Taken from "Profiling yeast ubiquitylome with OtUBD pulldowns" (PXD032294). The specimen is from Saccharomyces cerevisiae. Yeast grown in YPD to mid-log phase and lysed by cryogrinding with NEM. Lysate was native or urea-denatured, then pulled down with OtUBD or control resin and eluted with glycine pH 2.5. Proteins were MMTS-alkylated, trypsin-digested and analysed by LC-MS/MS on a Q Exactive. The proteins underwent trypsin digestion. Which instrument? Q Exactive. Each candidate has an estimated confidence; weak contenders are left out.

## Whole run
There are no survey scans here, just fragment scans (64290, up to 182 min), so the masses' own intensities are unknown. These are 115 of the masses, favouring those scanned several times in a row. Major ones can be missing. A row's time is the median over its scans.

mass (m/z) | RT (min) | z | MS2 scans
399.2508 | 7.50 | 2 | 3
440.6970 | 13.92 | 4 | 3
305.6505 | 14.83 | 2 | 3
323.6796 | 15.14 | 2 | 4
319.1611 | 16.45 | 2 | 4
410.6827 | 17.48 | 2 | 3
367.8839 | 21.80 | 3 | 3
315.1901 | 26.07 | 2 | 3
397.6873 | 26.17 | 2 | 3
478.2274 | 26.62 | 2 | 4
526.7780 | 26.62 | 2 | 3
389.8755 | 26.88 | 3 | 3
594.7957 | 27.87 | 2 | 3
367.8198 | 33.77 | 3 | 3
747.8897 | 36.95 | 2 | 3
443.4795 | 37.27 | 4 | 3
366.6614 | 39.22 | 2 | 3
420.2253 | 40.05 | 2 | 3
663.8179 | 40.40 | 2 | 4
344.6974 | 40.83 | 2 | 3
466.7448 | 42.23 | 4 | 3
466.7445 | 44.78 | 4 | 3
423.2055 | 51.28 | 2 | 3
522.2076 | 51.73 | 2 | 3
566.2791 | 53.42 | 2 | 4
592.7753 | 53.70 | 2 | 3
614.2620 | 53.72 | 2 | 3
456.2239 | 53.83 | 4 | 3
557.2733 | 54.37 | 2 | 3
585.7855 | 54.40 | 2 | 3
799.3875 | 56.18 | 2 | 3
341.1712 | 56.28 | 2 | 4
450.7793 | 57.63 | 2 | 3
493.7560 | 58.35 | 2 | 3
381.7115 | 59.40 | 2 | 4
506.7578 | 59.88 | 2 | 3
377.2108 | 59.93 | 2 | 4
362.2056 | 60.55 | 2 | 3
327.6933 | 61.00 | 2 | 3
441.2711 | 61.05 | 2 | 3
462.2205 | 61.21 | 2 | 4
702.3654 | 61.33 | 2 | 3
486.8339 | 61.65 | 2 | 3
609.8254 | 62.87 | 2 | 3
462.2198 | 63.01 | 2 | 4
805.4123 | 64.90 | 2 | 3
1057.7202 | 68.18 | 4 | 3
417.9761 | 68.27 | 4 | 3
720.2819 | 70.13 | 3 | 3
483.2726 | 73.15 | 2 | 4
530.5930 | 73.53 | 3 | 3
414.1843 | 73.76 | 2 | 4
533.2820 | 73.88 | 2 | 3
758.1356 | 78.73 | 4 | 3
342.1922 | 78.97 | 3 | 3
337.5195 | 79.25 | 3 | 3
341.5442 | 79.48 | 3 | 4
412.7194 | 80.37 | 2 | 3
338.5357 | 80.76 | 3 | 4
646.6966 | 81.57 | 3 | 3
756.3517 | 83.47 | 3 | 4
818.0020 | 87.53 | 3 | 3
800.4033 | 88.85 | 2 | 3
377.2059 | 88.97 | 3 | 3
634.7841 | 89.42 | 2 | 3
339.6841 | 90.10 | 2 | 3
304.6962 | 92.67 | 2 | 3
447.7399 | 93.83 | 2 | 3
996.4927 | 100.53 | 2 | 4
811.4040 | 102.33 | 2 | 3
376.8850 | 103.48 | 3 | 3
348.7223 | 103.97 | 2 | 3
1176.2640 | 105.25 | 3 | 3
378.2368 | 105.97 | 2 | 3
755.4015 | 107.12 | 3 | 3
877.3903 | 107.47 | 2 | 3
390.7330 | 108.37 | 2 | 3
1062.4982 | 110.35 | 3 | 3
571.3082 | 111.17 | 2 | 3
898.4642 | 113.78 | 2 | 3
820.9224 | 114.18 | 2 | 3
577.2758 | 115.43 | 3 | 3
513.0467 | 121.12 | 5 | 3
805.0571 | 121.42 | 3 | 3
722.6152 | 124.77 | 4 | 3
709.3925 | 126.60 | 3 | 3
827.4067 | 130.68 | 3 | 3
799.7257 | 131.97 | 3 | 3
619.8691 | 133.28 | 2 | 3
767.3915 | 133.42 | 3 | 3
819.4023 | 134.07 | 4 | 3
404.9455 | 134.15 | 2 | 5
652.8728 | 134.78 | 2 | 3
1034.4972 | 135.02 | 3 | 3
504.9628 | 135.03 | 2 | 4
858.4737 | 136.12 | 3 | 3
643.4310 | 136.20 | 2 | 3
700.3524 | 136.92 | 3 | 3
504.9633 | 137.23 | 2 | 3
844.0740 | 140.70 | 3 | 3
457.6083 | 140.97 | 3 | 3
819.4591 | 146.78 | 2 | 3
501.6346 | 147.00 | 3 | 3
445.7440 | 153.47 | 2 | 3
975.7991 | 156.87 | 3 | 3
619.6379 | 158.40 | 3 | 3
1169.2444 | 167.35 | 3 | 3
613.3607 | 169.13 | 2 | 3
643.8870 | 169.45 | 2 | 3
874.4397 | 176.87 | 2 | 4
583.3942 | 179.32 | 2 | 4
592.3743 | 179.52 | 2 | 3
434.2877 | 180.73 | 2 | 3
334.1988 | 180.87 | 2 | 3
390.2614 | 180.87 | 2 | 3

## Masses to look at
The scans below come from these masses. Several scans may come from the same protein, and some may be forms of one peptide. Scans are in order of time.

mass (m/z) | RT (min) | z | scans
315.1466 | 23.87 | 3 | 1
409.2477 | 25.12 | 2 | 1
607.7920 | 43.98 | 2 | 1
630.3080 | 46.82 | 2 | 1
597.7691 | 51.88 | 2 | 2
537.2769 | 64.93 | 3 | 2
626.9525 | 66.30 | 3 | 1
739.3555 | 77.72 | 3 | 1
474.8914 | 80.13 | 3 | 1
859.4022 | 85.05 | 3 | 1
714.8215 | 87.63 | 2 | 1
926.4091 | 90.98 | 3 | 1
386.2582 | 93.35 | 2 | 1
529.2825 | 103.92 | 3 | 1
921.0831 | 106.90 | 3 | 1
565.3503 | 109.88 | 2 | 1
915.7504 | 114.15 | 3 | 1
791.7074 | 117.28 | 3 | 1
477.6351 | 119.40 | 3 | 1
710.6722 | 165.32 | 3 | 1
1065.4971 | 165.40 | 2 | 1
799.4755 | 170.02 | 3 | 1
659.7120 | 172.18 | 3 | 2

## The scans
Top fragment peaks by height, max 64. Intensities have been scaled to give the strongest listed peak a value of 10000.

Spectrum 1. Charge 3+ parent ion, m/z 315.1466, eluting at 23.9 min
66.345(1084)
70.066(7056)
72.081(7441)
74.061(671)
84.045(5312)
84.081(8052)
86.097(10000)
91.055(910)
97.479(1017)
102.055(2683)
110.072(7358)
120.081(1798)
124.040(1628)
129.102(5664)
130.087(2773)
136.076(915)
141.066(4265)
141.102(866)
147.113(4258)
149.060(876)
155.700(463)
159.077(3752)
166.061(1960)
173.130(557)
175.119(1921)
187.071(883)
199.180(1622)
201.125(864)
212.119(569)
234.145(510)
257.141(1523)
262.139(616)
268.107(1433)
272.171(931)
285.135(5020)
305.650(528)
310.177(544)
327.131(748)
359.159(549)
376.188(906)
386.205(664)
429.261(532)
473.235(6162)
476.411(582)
Annotation: 147.113 [y1 +K], 74.061 [y1^2+], 262.139 [y2 +D], 473.235 [y4 +PN], 305.650 [y5^2+ +H], 187.071 [b2 +GE], 129.102 [y1-H2O], 130.087 [y1-NH3], 359.159 [y3-NH3], 159.077 [a2], 327.131 [internal-PND], 70.066 [P immonium], 84.045 [E-H2O immonium], 84.081 [K-NH3 immonium], 102.055 [E immonium], 110.072 [H immonium], 120.081 [F immonium]
Candidate: GEFHPNDK [confident]
From: Protein RCR1 (RCR1, P38212)

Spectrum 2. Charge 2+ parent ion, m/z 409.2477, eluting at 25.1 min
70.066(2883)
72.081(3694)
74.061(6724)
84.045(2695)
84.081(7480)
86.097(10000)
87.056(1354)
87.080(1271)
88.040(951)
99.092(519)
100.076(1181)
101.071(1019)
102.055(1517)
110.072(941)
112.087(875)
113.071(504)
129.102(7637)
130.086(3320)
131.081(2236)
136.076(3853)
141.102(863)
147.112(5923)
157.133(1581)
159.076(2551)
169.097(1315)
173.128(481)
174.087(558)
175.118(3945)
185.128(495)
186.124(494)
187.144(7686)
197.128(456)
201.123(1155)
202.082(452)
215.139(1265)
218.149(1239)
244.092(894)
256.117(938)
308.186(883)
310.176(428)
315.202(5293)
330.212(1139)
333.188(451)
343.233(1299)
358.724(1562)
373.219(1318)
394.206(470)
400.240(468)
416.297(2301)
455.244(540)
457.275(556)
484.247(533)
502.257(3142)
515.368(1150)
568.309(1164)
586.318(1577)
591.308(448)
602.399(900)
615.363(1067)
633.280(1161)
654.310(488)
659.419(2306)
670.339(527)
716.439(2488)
Annotation: 175.118 [y1 +R], 416.297 [y3 +LK], 515.368 [y4 +V], 602.399 [y5 +S], 659.419 [y6 +G], 330.212 [y6^2+], 716.439 [y7 +G], 358.724 [y7^2+], 159.076 [b2 +TG], 74.061 [a1], 131.081 [a2], 400.240 [prec-H2O^2+], 202.082 [internal-GGS], 72.081 [V immonium], 84.081 [K-NH3 immonium], 86.097 [L/I immonium], 112.087 [R-NH3 immonium]
Candidate: TGGSVLKR [confident]
From: Phospholipid-transporting ATPase DNF2 (DNF2, Q12675)

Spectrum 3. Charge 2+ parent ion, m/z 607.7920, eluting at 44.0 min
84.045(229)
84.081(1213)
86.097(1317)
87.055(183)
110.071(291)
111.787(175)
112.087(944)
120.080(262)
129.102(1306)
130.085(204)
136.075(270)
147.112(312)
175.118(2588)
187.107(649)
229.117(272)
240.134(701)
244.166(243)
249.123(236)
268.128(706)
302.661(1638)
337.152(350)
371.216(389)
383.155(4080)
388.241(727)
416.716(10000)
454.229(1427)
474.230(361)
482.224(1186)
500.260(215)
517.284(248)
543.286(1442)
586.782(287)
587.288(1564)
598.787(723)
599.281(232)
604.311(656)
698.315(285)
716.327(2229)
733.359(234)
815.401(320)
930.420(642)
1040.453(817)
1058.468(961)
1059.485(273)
Annotation: 175.118 [y1 +R], 388.241 [y3 +GR], 517.284 [y4 +E], 604.311 [y5 +S], 302.661 [y5^2+], 733.359 [y6 +E], 416.716 [y7^2+ +V], 474.230 [y8^2+ +D], 268.128 [b3 +[Gln->pyro-Glu]-QGV], 383.155 [b4 +D], 482.224 [b5 +V], 1040.453 [b10], 371.216 [y3-NH3], 500.260 [y4-NH3], 587.288 [y5-NH3], 716.327 [y6-NH3], 815.401 [y7-NH3], 930.420 [y8-NH3], 84.045 [a1], 240.134 [a3], 454.229 [a5], 598.787 [prec-H2O^2+], 599.281 [prec-NH3^2+], 229.117 [internal-VE], 112.087 [R-NH3 immonium]
Candidate: [Gln->pyro-Glu]-QGVDVESEGRR [confident]
From: Phospholipid-transporting ATPase DNF2 (DNF2, Q12675)

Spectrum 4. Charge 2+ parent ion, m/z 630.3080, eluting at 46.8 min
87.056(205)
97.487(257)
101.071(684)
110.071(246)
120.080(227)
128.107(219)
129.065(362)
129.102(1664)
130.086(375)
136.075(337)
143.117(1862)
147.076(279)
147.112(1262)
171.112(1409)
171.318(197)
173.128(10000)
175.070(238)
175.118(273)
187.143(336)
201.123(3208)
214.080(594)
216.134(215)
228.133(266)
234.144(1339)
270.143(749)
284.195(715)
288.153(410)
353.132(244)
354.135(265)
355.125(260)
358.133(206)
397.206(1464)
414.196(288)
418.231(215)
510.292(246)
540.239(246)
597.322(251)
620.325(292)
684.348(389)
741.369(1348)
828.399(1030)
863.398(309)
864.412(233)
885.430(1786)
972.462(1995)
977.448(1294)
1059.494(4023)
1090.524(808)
Annotation: 147.112 [y1 +K], 234.144 [y2 +S], 397.206 [y3 +Y], 510.292 [y4 +I], 597.322 [y5 +S], 684.348 [y6 +S], 741.369 [y7 +G], 828.399 [y8 +S], 885.430 [y9 +G], 972.462 [y10 +S], 1059.494 [y11 +S], 201.123 [b2 +SL], 288.153 [b3 +S], 863.398 [b10], 129.102 [y1-H2O], 130.086 [y1-NH3], 216.134 [y2-H2O], 270.143 [b3-H2O], 414.196 [b5-H2O], 173.128 [a2], 147.076 [internal-SS-CO], 175.070 [internal-SS], 136.075 [Y immonium]
Candidate: SLSSGSGSSIYSK [confident]
From: Pre-tRNA-processing protein PTA1 (PTA1, Q01329)

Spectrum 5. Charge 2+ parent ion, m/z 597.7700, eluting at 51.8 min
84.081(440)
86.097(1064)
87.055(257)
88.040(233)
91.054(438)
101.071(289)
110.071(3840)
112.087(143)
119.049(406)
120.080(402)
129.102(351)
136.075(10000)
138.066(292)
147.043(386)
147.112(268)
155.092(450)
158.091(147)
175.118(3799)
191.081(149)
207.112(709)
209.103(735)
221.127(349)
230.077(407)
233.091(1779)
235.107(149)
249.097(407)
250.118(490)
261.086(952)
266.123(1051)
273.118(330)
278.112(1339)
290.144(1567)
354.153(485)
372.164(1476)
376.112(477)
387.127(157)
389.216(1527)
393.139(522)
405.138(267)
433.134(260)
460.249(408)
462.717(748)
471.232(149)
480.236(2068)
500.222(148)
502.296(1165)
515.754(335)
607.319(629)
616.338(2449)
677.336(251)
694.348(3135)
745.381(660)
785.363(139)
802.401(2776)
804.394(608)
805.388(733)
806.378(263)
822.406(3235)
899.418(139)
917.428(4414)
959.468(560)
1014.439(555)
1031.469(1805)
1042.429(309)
Annotation: 175.118 [y1 +R], 290.144 [y2 +D], 389.216 [y3 +V], 502.296 [y4 +L], 616.338 [y5 +N], 745.381 [y6 +E], 802.401 [y7 +G], 917.428 [y8 +D], 1031.469 [y9 +N], 278.112 [b2 +YN], 393.139 [b3 +D], 158.091 [y1-NH3], 273.118 [y2-NH3], 899.418 [y8-H2O], 1014.439 [y9-NH3], 261.086 [b2-NH3], 376.112 [b3-NH3], 433.134 [b4-NH3], 250.118 [a2], 230.077 [internal-ND], 86.097 [L/I immonium], 87.055 [N immonium], 88.040 [D immonium], 112.087 [R-NH3 immonium], 136.075 [Y immonium]
Candidate: YNDGENLVDR [confident]
From: Phospholipid-transporting ATPase DNF2 (DNF2, Q12675)

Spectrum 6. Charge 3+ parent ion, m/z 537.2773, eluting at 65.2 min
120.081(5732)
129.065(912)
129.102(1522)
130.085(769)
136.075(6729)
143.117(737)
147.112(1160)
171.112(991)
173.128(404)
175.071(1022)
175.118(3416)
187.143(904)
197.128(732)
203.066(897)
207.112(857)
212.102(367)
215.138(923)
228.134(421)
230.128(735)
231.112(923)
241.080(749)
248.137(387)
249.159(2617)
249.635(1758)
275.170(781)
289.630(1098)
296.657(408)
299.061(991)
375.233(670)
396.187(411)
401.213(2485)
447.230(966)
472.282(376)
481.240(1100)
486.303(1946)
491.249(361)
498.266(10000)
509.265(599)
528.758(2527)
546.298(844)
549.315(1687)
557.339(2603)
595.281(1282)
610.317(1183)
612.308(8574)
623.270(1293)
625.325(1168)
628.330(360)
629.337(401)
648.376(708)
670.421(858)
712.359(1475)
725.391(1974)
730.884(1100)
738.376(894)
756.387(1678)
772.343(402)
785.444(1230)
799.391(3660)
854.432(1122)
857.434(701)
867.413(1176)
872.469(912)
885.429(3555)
Annotation: 175.118 [y1 +R], 401.213 [y3 +PE], 498.266 [y4 +P], 249.635 [y4^2+], 612.308 [y5 +N], 725.391 [y6 +I], 854.432 [y7 +E], 628.330 [b7], 756.387 [b8 +Q], 885.429 [b9 +E], 481.240 [y4-NH3], 595.281 [y5-NH3], 509.265 [b6-H2O], 610.317 [b7-H2O], 738.376 [b8-H2O], 867.413 [b9-H2O], 857.434 [a9], 212.102 [internal-NP], 228.134 [internal-IN]
Candidate: LPGGTTTQEINPPER [confident]
From: Protein RCR1 (RCR1, P38212)

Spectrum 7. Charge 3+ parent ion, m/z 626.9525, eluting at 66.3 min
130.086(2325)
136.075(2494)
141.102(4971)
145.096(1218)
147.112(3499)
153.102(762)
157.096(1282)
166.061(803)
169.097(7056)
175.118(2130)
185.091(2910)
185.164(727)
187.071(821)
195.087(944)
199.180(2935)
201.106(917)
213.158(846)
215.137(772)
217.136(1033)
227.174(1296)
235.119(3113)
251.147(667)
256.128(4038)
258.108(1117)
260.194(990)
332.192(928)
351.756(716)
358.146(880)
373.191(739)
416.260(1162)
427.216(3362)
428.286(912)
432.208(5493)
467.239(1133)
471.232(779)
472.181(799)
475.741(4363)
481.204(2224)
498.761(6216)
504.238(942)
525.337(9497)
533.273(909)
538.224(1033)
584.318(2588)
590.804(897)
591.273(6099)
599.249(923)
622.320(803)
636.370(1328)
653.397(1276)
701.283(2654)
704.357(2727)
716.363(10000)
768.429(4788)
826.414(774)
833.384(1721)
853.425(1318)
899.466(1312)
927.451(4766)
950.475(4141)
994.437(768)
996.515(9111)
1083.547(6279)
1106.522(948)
Annotation: 147.112 [y1 +K], 332.192 [y3 +AN], 504.238 [y5 +GD], 591.273 [y6 +S], 704.357 [y7 +I], 833.384 [y8 +E], 373.191 [b3 +MLQ], 130.086 [y1-NH3], 217.136 [a2]
Candidate: MLQEEESAQEISGDANK [probable]
From: Pre-tRNA-processing protein PTA1 (PTA1, Q01329)

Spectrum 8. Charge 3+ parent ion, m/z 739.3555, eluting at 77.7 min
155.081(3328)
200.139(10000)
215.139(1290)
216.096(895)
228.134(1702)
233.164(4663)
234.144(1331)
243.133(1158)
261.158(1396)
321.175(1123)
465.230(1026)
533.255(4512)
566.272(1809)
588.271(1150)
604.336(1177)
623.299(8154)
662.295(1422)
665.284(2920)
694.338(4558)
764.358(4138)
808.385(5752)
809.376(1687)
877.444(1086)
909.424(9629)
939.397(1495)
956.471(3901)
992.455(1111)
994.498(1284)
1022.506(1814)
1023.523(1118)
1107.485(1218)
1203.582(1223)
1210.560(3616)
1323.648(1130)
Annotation: 234.144 [y2 +SK], 321.175 [y3 +S], 465.230 [y5 +GS], 566.272 [y6 +T], 623.299 [y7 +G], 694.338 [y8 +A], 808.385 [y9 +N], 909.424 [y10 +T], 1022.506 [y11 +L], 665.284 [b6], 764.358 [b7 +V], 877.444 [b8 +L], 992.455 [b9 +D], 588.271 [b11-H2O^2+], 215.139 [internal-LT], 216.096 [internal-TN]
Candidate: KNN[Deamidated]GSYVLDNSLTNAGTGSSSK with an M+1 precursor [likely]; alternatively KN[Deamidated]NGSYVLDNSLTNAGTGSSSK with an M+1 precursor [unlikely]
From: Ras-like protein 1 (RAS1, P01119)

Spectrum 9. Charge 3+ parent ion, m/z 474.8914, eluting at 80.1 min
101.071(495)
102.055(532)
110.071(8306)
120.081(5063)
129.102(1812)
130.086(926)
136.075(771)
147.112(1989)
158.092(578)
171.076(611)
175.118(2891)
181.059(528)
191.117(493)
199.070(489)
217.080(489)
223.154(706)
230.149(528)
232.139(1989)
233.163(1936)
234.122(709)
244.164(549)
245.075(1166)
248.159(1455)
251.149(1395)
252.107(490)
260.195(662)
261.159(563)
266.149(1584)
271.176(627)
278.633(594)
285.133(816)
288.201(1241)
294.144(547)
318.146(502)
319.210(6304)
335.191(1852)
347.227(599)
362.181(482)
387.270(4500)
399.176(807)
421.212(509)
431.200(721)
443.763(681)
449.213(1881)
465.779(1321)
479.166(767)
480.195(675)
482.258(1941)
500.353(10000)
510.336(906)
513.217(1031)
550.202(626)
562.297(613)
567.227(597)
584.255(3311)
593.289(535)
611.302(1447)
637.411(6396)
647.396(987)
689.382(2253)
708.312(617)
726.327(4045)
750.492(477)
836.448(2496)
Annotation: 147.112 [y1 +K], 248.159 [y2 +T], 335.191 [y3 +S], 482.258 [y4 +F], 611.302 [y5 +E], 726.327 [y6 +D], 399.176 [b3 +NFH], 513.217 [b4 +N], 584.255 [b5 +A], 129.102 [y1-H2O], 130.086 [y1-NH3], 230.149 [y2-H2O], 593.289 [y5-H2O], 708.312 [y6-H2O], 567.227 [b5-NH3], 234.122 [a2], 102.055 [E immonium], 110.071 [H immonium], 120.081 [F immonium]
Candidate: NFHNAIDEFSTK [confident]
From: Phospholipid-transporting ATPase DNF2 (DNF2, Q12675)

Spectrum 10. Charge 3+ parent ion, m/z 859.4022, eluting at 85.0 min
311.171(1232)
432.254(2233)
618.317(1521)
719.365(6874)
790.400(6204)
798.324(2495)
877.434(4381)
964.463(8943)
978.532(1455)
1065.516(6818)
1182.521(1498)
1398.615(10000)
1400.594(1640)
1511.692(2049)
Annotation: 432.254 [y3 +REK], 618.317 [y5 +AD], 719.365 [y6 +T], 790.400 [y7 +A], 877.434 [y8 +S], 964.463 [y9 +S], 1065.516 [y10 +T], 798.324 [b7], 1398.615 [b12], 1511.692 [b13 +L]
Candidate: [Gln->pyro-Glu]-QLDNTNEIRDSELTSSATADREK [probable]
From: Ras-like protein 1 (RAS1, P01119)

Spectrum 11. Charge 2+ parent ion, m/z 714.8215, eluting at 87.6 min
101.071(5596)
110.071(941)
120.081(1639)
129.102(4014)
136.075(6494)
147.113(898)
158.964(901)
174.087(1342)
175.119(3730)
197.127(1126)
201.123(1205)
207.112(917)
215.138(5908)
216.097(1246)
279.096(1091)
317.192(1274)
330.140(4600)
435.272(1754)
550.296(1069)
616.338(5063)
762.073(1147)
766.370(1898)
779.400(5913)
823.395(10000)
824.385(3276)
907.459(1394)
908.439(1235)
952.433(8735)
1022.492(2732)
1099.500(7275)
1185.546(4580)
Annotation: 175.119 [y1 +R], 435.272 [y3 +FI], 550.296 [y4 +D], 766.370 [y6 +SE], 823.395 [y7 +G], 952.433 [y8 +E], 1099.500 [y9 +F], 330.140 [b3 +NSQ], 174.087 [a2], 216.097 [internal-SQ], 101.071 [Q immonium], 120.081 [F immonium]
Candidate: NSQFEGSEDFIR [confident]
From: Late secretory pathway protein AVL9 (AVL9, Q12500)

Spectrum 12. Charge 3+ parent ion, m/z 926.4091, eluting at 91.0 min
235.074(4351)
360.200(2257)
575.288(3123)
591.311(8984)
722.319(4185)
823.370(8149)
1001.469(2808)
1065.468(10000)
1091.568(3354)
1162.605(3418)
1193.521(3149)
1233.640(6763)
Annotation: 360.200 [y3 +ANR], 575.288 [y5 +SQ], 722.319 [y6 +M[Oxidation]], 823.370 [y7 +T], 1065.468 [y9 +NQ], 235.074 [b2 +M[Oxidation]S], 1193.521 [b11], 1001.469 [y9-CH4SO]
Candidate: M[Oxidation]SADFGRPSLDYENLNQTM[Oxidation]SQANR [probable]
From: Phospholipid-transporting ATPase DNF2 (DNF2, Q12675)

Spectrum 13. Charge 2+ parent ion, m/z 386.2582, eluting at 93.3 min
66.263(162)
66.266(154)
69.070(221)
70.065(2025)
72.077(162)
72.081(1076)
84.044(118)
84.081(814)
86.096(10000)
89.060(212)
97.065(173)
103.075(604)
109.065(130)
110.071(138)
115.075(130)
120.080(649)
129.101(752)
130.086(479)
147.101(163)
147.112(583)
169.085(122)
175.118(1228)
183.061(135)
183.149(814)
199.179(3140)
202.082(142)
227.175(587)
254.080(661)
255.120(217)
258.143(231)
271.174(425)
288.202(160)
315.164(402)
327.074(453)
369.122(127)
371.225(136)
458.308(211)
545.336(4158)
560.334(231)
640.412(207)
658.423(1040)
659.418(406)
Annotation: 175.118 [y1 +R], 288.202 [y2 +L], 458.308 [y4 +GL], 545.336 [y5 +S], 658.423 [y6 +L], 227.175 [b2 +IL], 371.225 [b4 +SG], 271.174 [y2-NH3], 640.412 [y6-H2O], 199.179 [a2], 258.143 [internal-LSG], 86.096 [L/I immonium]
Candidate: ILSGLLR [confident]
From: Pre-tRNA-processing protein PTA1 (PTA1, Q01329)

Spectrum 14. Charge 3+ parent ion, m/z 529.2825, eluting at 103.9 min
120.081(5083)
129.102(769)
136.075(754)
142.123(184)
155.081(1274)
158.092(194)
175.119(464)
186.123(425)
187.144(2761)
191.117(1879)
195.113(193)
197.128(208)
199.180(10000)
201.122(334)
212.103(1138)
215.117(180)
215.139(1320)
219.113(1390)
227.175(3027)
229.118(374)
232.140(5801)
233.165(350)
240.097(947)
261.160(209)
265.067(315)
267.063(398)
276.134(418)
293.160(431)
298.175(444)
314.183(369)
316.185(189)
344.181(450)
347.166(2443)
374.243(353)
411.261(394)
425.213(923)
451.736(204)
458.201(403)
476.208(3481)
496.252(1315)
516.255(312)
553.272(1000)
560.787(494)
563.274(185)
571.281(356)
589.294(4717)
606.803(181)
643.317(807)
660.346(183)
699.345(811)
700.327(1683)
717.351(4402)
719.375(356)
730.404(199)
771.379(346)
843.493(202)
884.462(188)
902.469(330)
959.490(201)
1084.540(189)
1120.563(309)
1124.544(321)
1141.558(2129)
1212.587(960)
Annotation: nothing assigned
Candidate: not identified

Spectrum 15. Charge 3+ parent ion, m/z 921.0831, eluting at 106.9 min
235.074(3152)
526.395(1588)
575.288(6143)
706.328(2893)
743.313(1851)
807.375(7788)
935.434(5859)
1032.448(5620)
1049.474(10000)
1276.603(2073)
Against scan 12, the neutral mass is about 15.98 Da lighter. The peaks in common include scan 12's b2 and y5. Shifted by that mass: scan 12's y6 to 706.328, y7 to 807.375, y9 to 1049.474.
Annotation: 575.288 [y5], 706.328 [y6 +M], 807.375 [y7 +T], 935.434 [y8 +Q], 1049.474 [y9 +N], 1276.603 [y11 +NL], 235.074 [b2 +M[Oxidation]S], 743.313 [b13^2+], 1032.448 [y9-NH3]
Candidate: M[Oxidation]SADFGRPSLDYENLNQTMSQANR [probable]
From: Phospholipid-transporting ATPase DNF2 (DNF2, Q12675)

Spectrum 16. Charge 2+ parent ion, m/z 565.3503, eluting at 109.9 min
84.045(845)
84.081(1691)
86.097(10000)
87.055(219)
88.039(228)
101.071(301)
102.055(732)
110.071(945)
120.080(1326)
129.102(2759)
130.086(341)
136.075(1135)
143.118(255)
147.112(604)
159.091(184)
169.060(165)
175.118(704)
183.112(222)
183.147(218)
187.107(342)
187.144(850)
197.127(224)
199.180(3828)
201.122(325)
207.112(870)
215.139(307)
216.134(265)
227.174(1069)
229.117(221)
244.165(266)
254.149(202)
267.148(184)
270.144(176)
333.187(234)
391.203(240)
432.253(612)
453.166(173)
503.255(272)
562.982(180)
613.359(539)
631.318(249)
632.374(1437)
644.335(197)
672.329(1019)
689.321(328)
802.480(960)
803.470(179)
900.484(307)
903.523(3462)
Annotation: 175.118 [y1 +R], 333.187 [y3 +AS], 432.253 [y4 +V], 632.374 [y6 +SI], 802.480 [y8 +GL], 903.523 [y9 +T], 227.174 [b2 +LI], 199.180 [a2], 183.112 [internal-LS-H2O], 187.144 [internal-IT-CO], 197.127 [internal-IT-H2O], 201.122 [internal-LS], 215.139 [internal-IT], 86.097 [L/I immonium]
Candidate: LITGLSIVASR [confident]
From: Pre-tRNA-processing protein PTA1 (PTA1, Q01329)

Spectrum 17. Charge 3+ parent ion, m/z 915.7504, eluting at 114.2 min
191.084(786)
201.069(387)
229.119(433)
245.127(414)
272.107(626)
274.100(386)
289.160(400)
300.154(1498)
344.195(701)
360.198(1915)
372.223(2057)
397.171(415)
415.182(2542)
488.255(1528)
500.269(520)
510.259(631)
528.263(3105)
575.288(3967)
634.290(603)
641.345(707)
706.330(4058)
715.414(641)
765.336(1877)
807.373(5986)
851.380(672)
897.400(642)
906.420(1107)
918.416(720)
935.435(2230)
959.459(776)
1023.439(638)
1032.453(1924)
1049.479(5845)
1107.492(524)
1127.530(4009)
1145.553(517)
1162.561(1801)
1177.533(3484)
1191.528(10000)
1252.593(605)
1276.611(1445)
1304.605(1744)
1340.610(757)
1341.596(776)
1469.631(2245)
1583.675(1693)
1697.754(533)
Relative to scan 15, the neutral mass is about 16.00 Da lighter. Shared peaks include scan 15's y5, y6, y7, y8, y9 and y11.
Annotation: 289.160 [y2 +NR], 360.198 [y3 +A], 488.255 [y4 +Q], 575.288 [y5 +S], 706.330 [y6 +M], 807.373 [y7 +T], 935.435 [y8 +Q], 1049.479 [y9 +N], 1162.561 [y10 +L], 1276.611 [y11 +N], 765.336 [b7], 1177.533 [b11], 1340.610 [b12 +Y], 1469.631 [b13 +E], 1583.675 [b14 +N], 918.416 [y8-NH3], 1032.453 [y9-NH3], 201.069 [b2-H2O], 272.107 [b3-H2O], 897.400 [b16-NH3^2+], 191.084 [a2], 229.119 [internal-LD]
Candidate: MSADFGRPSLDYENLNQTMSQANR [confident]
From: Phospholipid-transporting ATPase DNF2 (DNF2, Q12675)

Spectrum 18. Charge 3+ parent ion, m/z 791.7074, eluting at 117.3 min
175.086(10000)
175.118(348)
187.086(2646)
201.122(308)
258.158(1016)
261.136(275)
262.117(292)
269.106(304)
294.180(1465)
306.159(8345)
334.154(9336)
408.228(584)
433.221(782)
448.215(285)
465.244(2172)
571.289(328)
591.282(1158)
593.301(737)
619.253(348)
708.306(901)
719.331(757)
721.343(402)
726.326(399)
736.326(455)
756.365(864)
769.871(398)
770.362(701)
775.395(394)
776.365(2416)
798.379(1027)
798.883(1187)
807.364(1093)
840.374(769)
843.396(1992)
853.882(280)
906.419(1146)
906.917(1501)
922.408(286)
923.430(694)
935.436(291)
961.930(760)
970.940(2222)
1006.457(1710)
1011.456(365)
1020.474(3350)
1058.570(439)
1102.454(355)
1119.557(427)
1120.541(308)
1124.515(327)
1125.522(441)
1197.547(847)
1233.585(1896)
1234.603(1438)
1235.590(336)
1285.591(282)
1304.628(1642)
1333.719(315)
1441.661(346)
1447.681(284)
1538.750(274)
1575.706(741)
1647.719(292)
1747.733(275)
Annotation: 294.180 [y2 +FK], 408.228 [y3 +N], 465.244 [y4 +G], 593.301 [y5 +Q], 756.365 [y6 +Y], 843.396 [y7 +S], 1006.457 [y8 +Y], 1233.585 [y10 +NL], 1304.628 [y11 +A], 721.343 [y12^2+ +H], 769.871 [y13^2+ +P], 798.379 [y14^2+ +G], 906.419 [y16^2+ +SE], 970.940 [y17^2+ +E], 1020.474 [y18^2+ +V], 334.154 [b2 +FW], 433.221 [b3 +V], 448.215 [y4-NH3], 961.930 [y17-H2O^2+], 306.159 [a2], 262.117 [internal-NF], 798.883 [y14^2+ isotope], 906.917 [y16^2+ isotope]
Candidate: FWVESEGPHANLYSYQGNFK [probable]
From: Phospholipid-transporting ATPase DNF2 (DNF2, Q12675)
Looks chimeric with: MHSQLENFDFSNFGQSSNAGR (3+, m/z 791.68): 175.118 [y1], 269.106 [b2], 591.282 [y6], 726.326 [b6], 776.365 [y8], 923.430 [y9], 1102.454 [b9], 1647.719 [y15]

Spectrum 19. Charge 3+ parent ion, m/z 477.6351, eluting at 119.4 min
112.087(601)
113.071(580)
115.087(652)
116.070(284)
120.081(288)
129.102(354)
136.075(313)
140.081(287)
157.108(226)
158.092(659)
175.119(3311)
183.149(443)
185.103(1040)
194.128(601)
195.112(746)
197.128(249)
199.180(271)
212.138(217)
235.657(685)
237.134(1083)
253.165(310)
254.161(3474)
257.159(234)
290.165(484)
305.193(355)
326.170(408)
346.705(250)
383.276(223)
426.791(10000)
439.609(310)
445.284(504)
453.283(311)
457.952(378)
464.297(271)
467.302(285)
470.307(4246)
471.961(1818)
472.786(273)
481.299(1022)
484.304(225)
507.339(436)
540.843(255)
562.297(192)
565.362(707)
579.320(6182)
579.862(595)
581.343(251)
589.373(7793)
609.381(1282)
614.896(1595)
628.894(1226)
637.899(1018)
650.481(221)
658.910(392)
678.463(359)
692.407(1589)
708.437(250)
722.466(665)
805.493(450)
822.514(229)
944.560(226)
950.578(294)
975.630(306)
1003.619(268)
Annotation: 175.119 [y1 +R], 470.307 [y4 +PVV], 235.657 [y4^2+], 426.791 [y7^2+ +LLR], 484.304 [y8^2+ +D], 540.843 [y9^2+ +L], 589.373 [y10^2+ +P], 445.284 [y11^3+ +R], 254.161 [b2 +PR], 464.297 [b4 +PL], 579.320 [b5 +D], 290.165 [b5^2+], 692.407 [b6 +L], 346.705 [b6^2+], 805.493 [b7 +L], 481.299 [b8^2+ +R], 628.894 [b11^2+ +PVV], 157.108 [y1-H2O], 158.092 [y1-NH3], 257.159 [y2-NH3], 453.283 [y4-NH3], 609.381 [y5-NH3], 305.193 [y5-NH3^2+], 722.466 [y6-NH3], 950.578 [y8-NH3], 658.910 [y11-NH3^2+], 237.134 [b2-NH3], 562.297 [b5-NH3], 944.560 [b8-NH3], 472.786 [b8-NH3^2+], 471.961 [prec-NH3^3+], 197.128 [internal-PV], 326.170 [internal-PLD], 383.276 [internal-LLR], 708.437 [internal-PLDLLR], 112.087 [R-NH3 immonium]
Candidate: PRPLDLLRPVVR [confident]
From: Large ribosomal subunit protein eL13A (RPL13A, Q12690) (or a close relative)

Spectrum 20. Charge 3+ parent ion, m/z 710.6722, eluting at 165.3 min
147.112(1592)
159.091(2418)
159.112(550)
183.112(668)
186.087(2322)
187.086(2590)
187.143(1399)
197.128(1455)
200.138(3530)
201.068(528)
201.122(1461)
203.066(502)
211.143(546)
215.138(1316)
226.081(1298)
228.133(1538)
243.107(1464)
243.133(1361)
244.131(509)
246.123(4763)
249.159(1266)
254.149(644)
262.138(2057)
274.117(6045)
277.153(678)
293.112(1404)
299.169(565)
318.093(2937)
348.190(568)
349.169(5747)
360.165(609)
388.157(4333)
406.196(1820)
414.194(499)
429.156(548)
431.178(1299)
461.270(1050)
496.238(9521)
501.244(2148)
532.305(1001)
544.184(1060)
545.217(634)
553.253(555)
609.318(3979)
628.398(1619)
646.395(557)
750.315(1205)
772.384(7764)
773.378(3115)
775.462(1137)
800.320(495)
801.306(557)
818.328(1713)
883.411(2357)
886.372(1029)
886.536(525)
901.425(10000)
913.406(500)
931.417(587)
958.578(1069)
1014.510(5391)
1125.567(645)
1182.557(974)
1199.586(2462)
Annotation: 147.112 [y1 +K], 262.138 [y2 +D], 349.169 [y3 +S], 496.238 [y4 +F], 609.318 [y5 +I], 772.384 [y6 +Y], 901.425 [y7 +E], 1014.510 [y8 +I], 1199.586 [y10 +GQ], 274.117 [b2 +SW], 388.157 [b3 +N], 501.244 [b4 +I], 818.328 [b7 +SDD], 931.417 [b8 +L], 244.131 [y2-H2O], 883.411 [y7-H2O], 1182.557 [y10-NH3], 800.320 [b7-H2O], 801.306 [b7-NH3], 913.406 [b8-H2O], 246.123 [a2], 360.165 [a3], 183.112 [internal-IS-H2O], 186.087 [internal-GQ], 200.138 [internal-NI-CO], 201.122 [internal-IS], 203.066 [internal-SD], 215.138 [internal-IE-CO], 228.133 [internal-NI], 243.133 [internal-IE], 249.159 [internal-YI-CO], 277.153 [internal-YI], 293.112 [internal-EY], 299.169 [internal-LGQ], 318.093 [internal-SDD], 348.190 [internal-IFS], 406.196 [internal-IEY], 414.194 [internal-DLGQ], 431.178 [internal-ISDD], 159.091 [W immonium]
Candidate: SWNISDDLGQIEYIFSDK [confident]
From: Phospholipid-transporting ATPase DNF2 (DNF2, Q12675)

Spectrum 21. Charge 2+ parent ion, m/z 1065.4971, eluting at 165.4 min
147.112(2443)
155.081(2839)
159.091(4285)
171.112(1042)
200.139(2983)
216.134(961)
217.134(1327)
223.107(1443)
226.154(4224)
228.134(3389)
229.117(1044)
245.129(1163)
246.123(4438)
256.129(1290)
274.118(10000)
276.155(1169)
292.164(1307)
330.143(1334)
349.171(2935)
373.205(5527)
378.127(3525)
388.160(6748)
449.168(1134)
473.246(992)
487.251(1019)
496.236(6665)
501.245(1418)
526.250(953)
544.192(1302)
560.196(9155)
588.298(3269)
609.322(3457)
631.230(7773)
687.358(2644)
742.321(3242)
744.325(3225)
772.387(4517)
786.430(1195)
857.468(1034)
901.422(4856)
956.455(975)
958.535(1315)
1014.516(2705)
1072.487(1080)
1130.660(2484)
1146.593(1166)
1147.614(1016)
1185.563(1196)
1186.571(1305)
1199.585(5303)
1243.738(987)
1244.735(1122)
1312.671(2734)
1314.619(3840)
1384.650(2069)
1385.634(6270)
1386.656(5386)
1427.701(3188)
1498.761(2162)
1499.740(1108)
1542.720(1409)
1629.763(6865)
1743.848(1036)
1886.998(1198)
Same neutral mass as scan 20, in a different charge state and at about the same time. Shared peaks include that scan's y1, y3, y4, y5, y6, y7, y8 and y10.
Annotation: 147.112 [y1 +K], 349.171 [y3 +SD], 496.236 [y4 +F], 609.322 [y5 +I], 772.387 [y6 +Y], 901.422 [y7 +E], 1014.516 [y8 +I], 1199.585 [y10 +GQ], 1312.671 [y11 +L], 1427.701 [y12 +D], 1542.720 [y13 +D], 1629.763 [y14 +S], 274.118 [b2 +SW], 388.160 [b3 +N], 501.245 [b4 +I], 246.123 [a2], 473.246 [a4], 171.112 [internal-LG], 200.139 [internal-NI-CO], 228.134 [internal-NI], 229.117 [internal-DL], 159.091 [W immonium]
Candidate: SWNISDDLGQIEYIFSDK [probable]
From: Phospholipid-transporting ATPase DNF2 (DNF2, Q12675)

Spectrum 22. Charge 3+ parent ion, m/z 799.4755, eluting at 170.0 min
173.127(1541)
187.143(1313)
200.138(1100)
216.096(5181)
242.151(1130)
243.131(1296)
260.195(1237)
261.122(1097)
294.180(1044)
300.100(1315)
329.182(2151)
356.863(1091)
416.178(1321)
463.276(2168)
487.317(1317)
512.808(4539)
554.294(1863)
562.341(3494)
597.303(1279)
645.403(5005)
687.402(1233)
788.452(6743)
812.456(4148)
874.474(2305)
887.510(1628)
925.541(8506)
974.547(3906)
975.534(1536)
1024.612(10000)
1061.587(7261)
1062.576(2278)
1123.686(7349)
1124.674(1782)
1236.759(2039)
Annotation: 260.195 [y2 +IK], 187.143 [y3^2+ +I], 487.317 [y4 +N], 687.402 [y6 +EA], 788.452 [y7 +T], 887.510 [y8 +V], 974.547 [y9 +S], 1061.587 [y10 +S], 812.456 [b8], 925.541 [b9 +L], 463.276 [b9^2+], 1024.612 [b10 +V], 512.808 [b10^2+], 1123.686 [b11 +V], 562.341 [b11^2+], 1236.759 [b12 +L], 416.178 [internal-TEAN]
Candidate: ALTRGEALLVVLVSSVTEANIIK [confident]
From: Small ribosomal subunit protein eS12 (RPS12, P48589)

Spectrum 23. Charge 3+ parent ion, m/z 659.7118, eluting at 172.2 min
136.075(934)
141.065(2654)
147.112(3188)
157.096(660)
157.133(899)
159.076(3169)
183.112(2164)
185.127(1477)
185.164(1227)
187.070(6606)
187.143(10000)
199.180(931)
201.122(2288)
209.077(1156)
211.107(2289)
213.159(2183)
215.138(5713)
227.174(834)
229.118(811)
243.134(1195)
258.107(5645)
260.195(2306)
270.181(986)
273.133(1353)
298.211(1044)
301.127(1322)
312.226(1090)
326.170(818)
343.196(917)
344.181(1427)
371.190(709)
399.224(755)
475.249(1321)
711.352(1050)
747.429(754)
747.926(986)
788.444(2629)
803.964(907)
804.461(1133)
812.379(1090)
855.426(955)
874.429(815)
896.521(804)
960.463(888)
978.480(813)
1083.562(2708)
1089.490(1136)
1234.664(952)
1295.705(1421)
Annotation: 147.112 [y1 +K], 260.195 [y2 +I], 187.143 [y3^2+ +I], 1083.562 [y10], 1295.705 [y12 +LV], 747.429 [y14^2+ +VV], 803.964 [y15^2+ +L], 187.070 [b2 +GE], 258.107 [b3 +A], 371.190 [b4 +L], 159.076 [a2], 343.196 [a4], 157.133 [internal-AL-CO], 183.112 [internal-VT-H2O], 185.127 [internal-AL], 185.164 [internal-LV-CO], 199.180 [internal-LL-CO], 201.122 [internal-VT], 213.159 [internal-LV], 227.174 [internal-LL], 298.211 [internal-ALL], 312.226 [internal-LVV], 747.926 [y14^2+ isotope], 804.461 [y15^2+ isotope]
Candidate: GEALLVVLVSSVTEANIIK plus a sodium ion in place of a proton (+21.982 Da), site not determined [probable]
From: Small ribosomal subunit protein eS12 (RPS12, P48589)

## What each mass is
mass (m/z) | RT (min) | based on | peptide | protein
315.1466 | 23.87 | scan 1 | GEFHPNDK | RCR1
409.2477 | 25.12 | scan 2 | TGGSVLKR | DNF2
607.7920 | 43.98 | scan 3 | [Gln->pyro-Glu]-QGVDVESEGRR | DNF2
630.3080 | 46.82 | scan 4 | SLSSGSGSSIYSK | PTA1
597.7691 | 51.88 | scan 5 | YNDGENLVDR | DNF2
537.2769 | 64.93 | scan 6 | LPGGTTTQEINPPER | RCR1
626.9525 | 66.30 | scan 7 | MLQEEESAQEISGDANK | PTA1
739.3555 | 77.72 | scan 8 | KNN[Deamidated]GSYVLDNSLTNAGTGSSSK with an M+1 precursor (uncertain) | RAS1
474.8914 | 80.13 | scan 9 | NFHNAIDEFSTK | DNF2
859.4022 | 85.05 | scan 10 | [Gln->pyro-Glu]-QLDNTNEIRDSELTSSATADREK | RAS1
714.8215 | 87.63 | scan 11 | NSQFEGSEDFIR | AVL9
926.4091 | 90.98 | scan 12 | M[Oxidation]SADFGRPSLDYENLNQTM[Oxidation]SQANR | DNF2
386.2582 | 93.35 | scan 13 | ILSGLLR | PTA1
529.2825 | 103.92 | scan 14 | not assigned | -
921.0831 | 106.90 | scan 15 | M[Oxidation]SADFGRPSLDYENLNQTMSQANR | DNF2
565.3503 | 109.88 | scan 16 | LITGLSIVASR | PTA1
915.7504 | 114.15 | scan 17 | MSADFGRPSLDYENLNQTMSQANR | DNF2
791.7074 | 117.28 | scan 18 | FWVESEGPHANLYSYQGNFK | DNF2
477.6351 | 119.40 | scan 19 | PRPLDLLRPVVR | RPL13A (or a close relative)
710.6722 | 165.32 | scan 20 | SWNISDDLGQIEYIFSDK | DNF2
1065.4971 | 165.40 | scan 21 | SWNISDDLGQIEYIFSDK | DNF2
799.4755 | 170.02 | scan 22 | ALTRGEALLVVLVSSVTEANIIK | RPS12
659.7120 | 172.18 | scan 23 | GEALLVVLVSSVTEANIIK and a sodium ion in place of a proton (+21.982 Da), position not fixed by the fragments | RPS12

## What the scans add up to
- Scans 1 and 6: 2 peptides of Protein RCR1 (RCR1, P38212). These scans cover residues 123-130 and 192-206 of its 213 residues.
- Scans 2, 3, 5, 9, 12, 15, 17, 18, 20 and 21: 7 peptides of Phospholipid-transporting ATPase DNF2 (DNF2, Q12675). These scans cover residues 53-60, 178-189, 395-428, 512-531, 696-713 and 749-759 of its 1612 residues.
- Scans 4, 7, 13 and 16: 4 peptides of Pre-tRNA-processing protein PTA1 (PTA1, Q01329). These scans cover residues 253-259, 303-315, 468-478 and 547-563 of its 785 residues.
- Scans 8 and 10: 2 peptides of Ras-like protein 1 (RAS1, P01119). These scans cover residues 184-228 of its 309 residues.
- Scans 22 and 23: 2 peptides of Small ribosomal subunit protein eS12 (RPS12, P48589). These scans cover residues 51-73 of its 143 residues.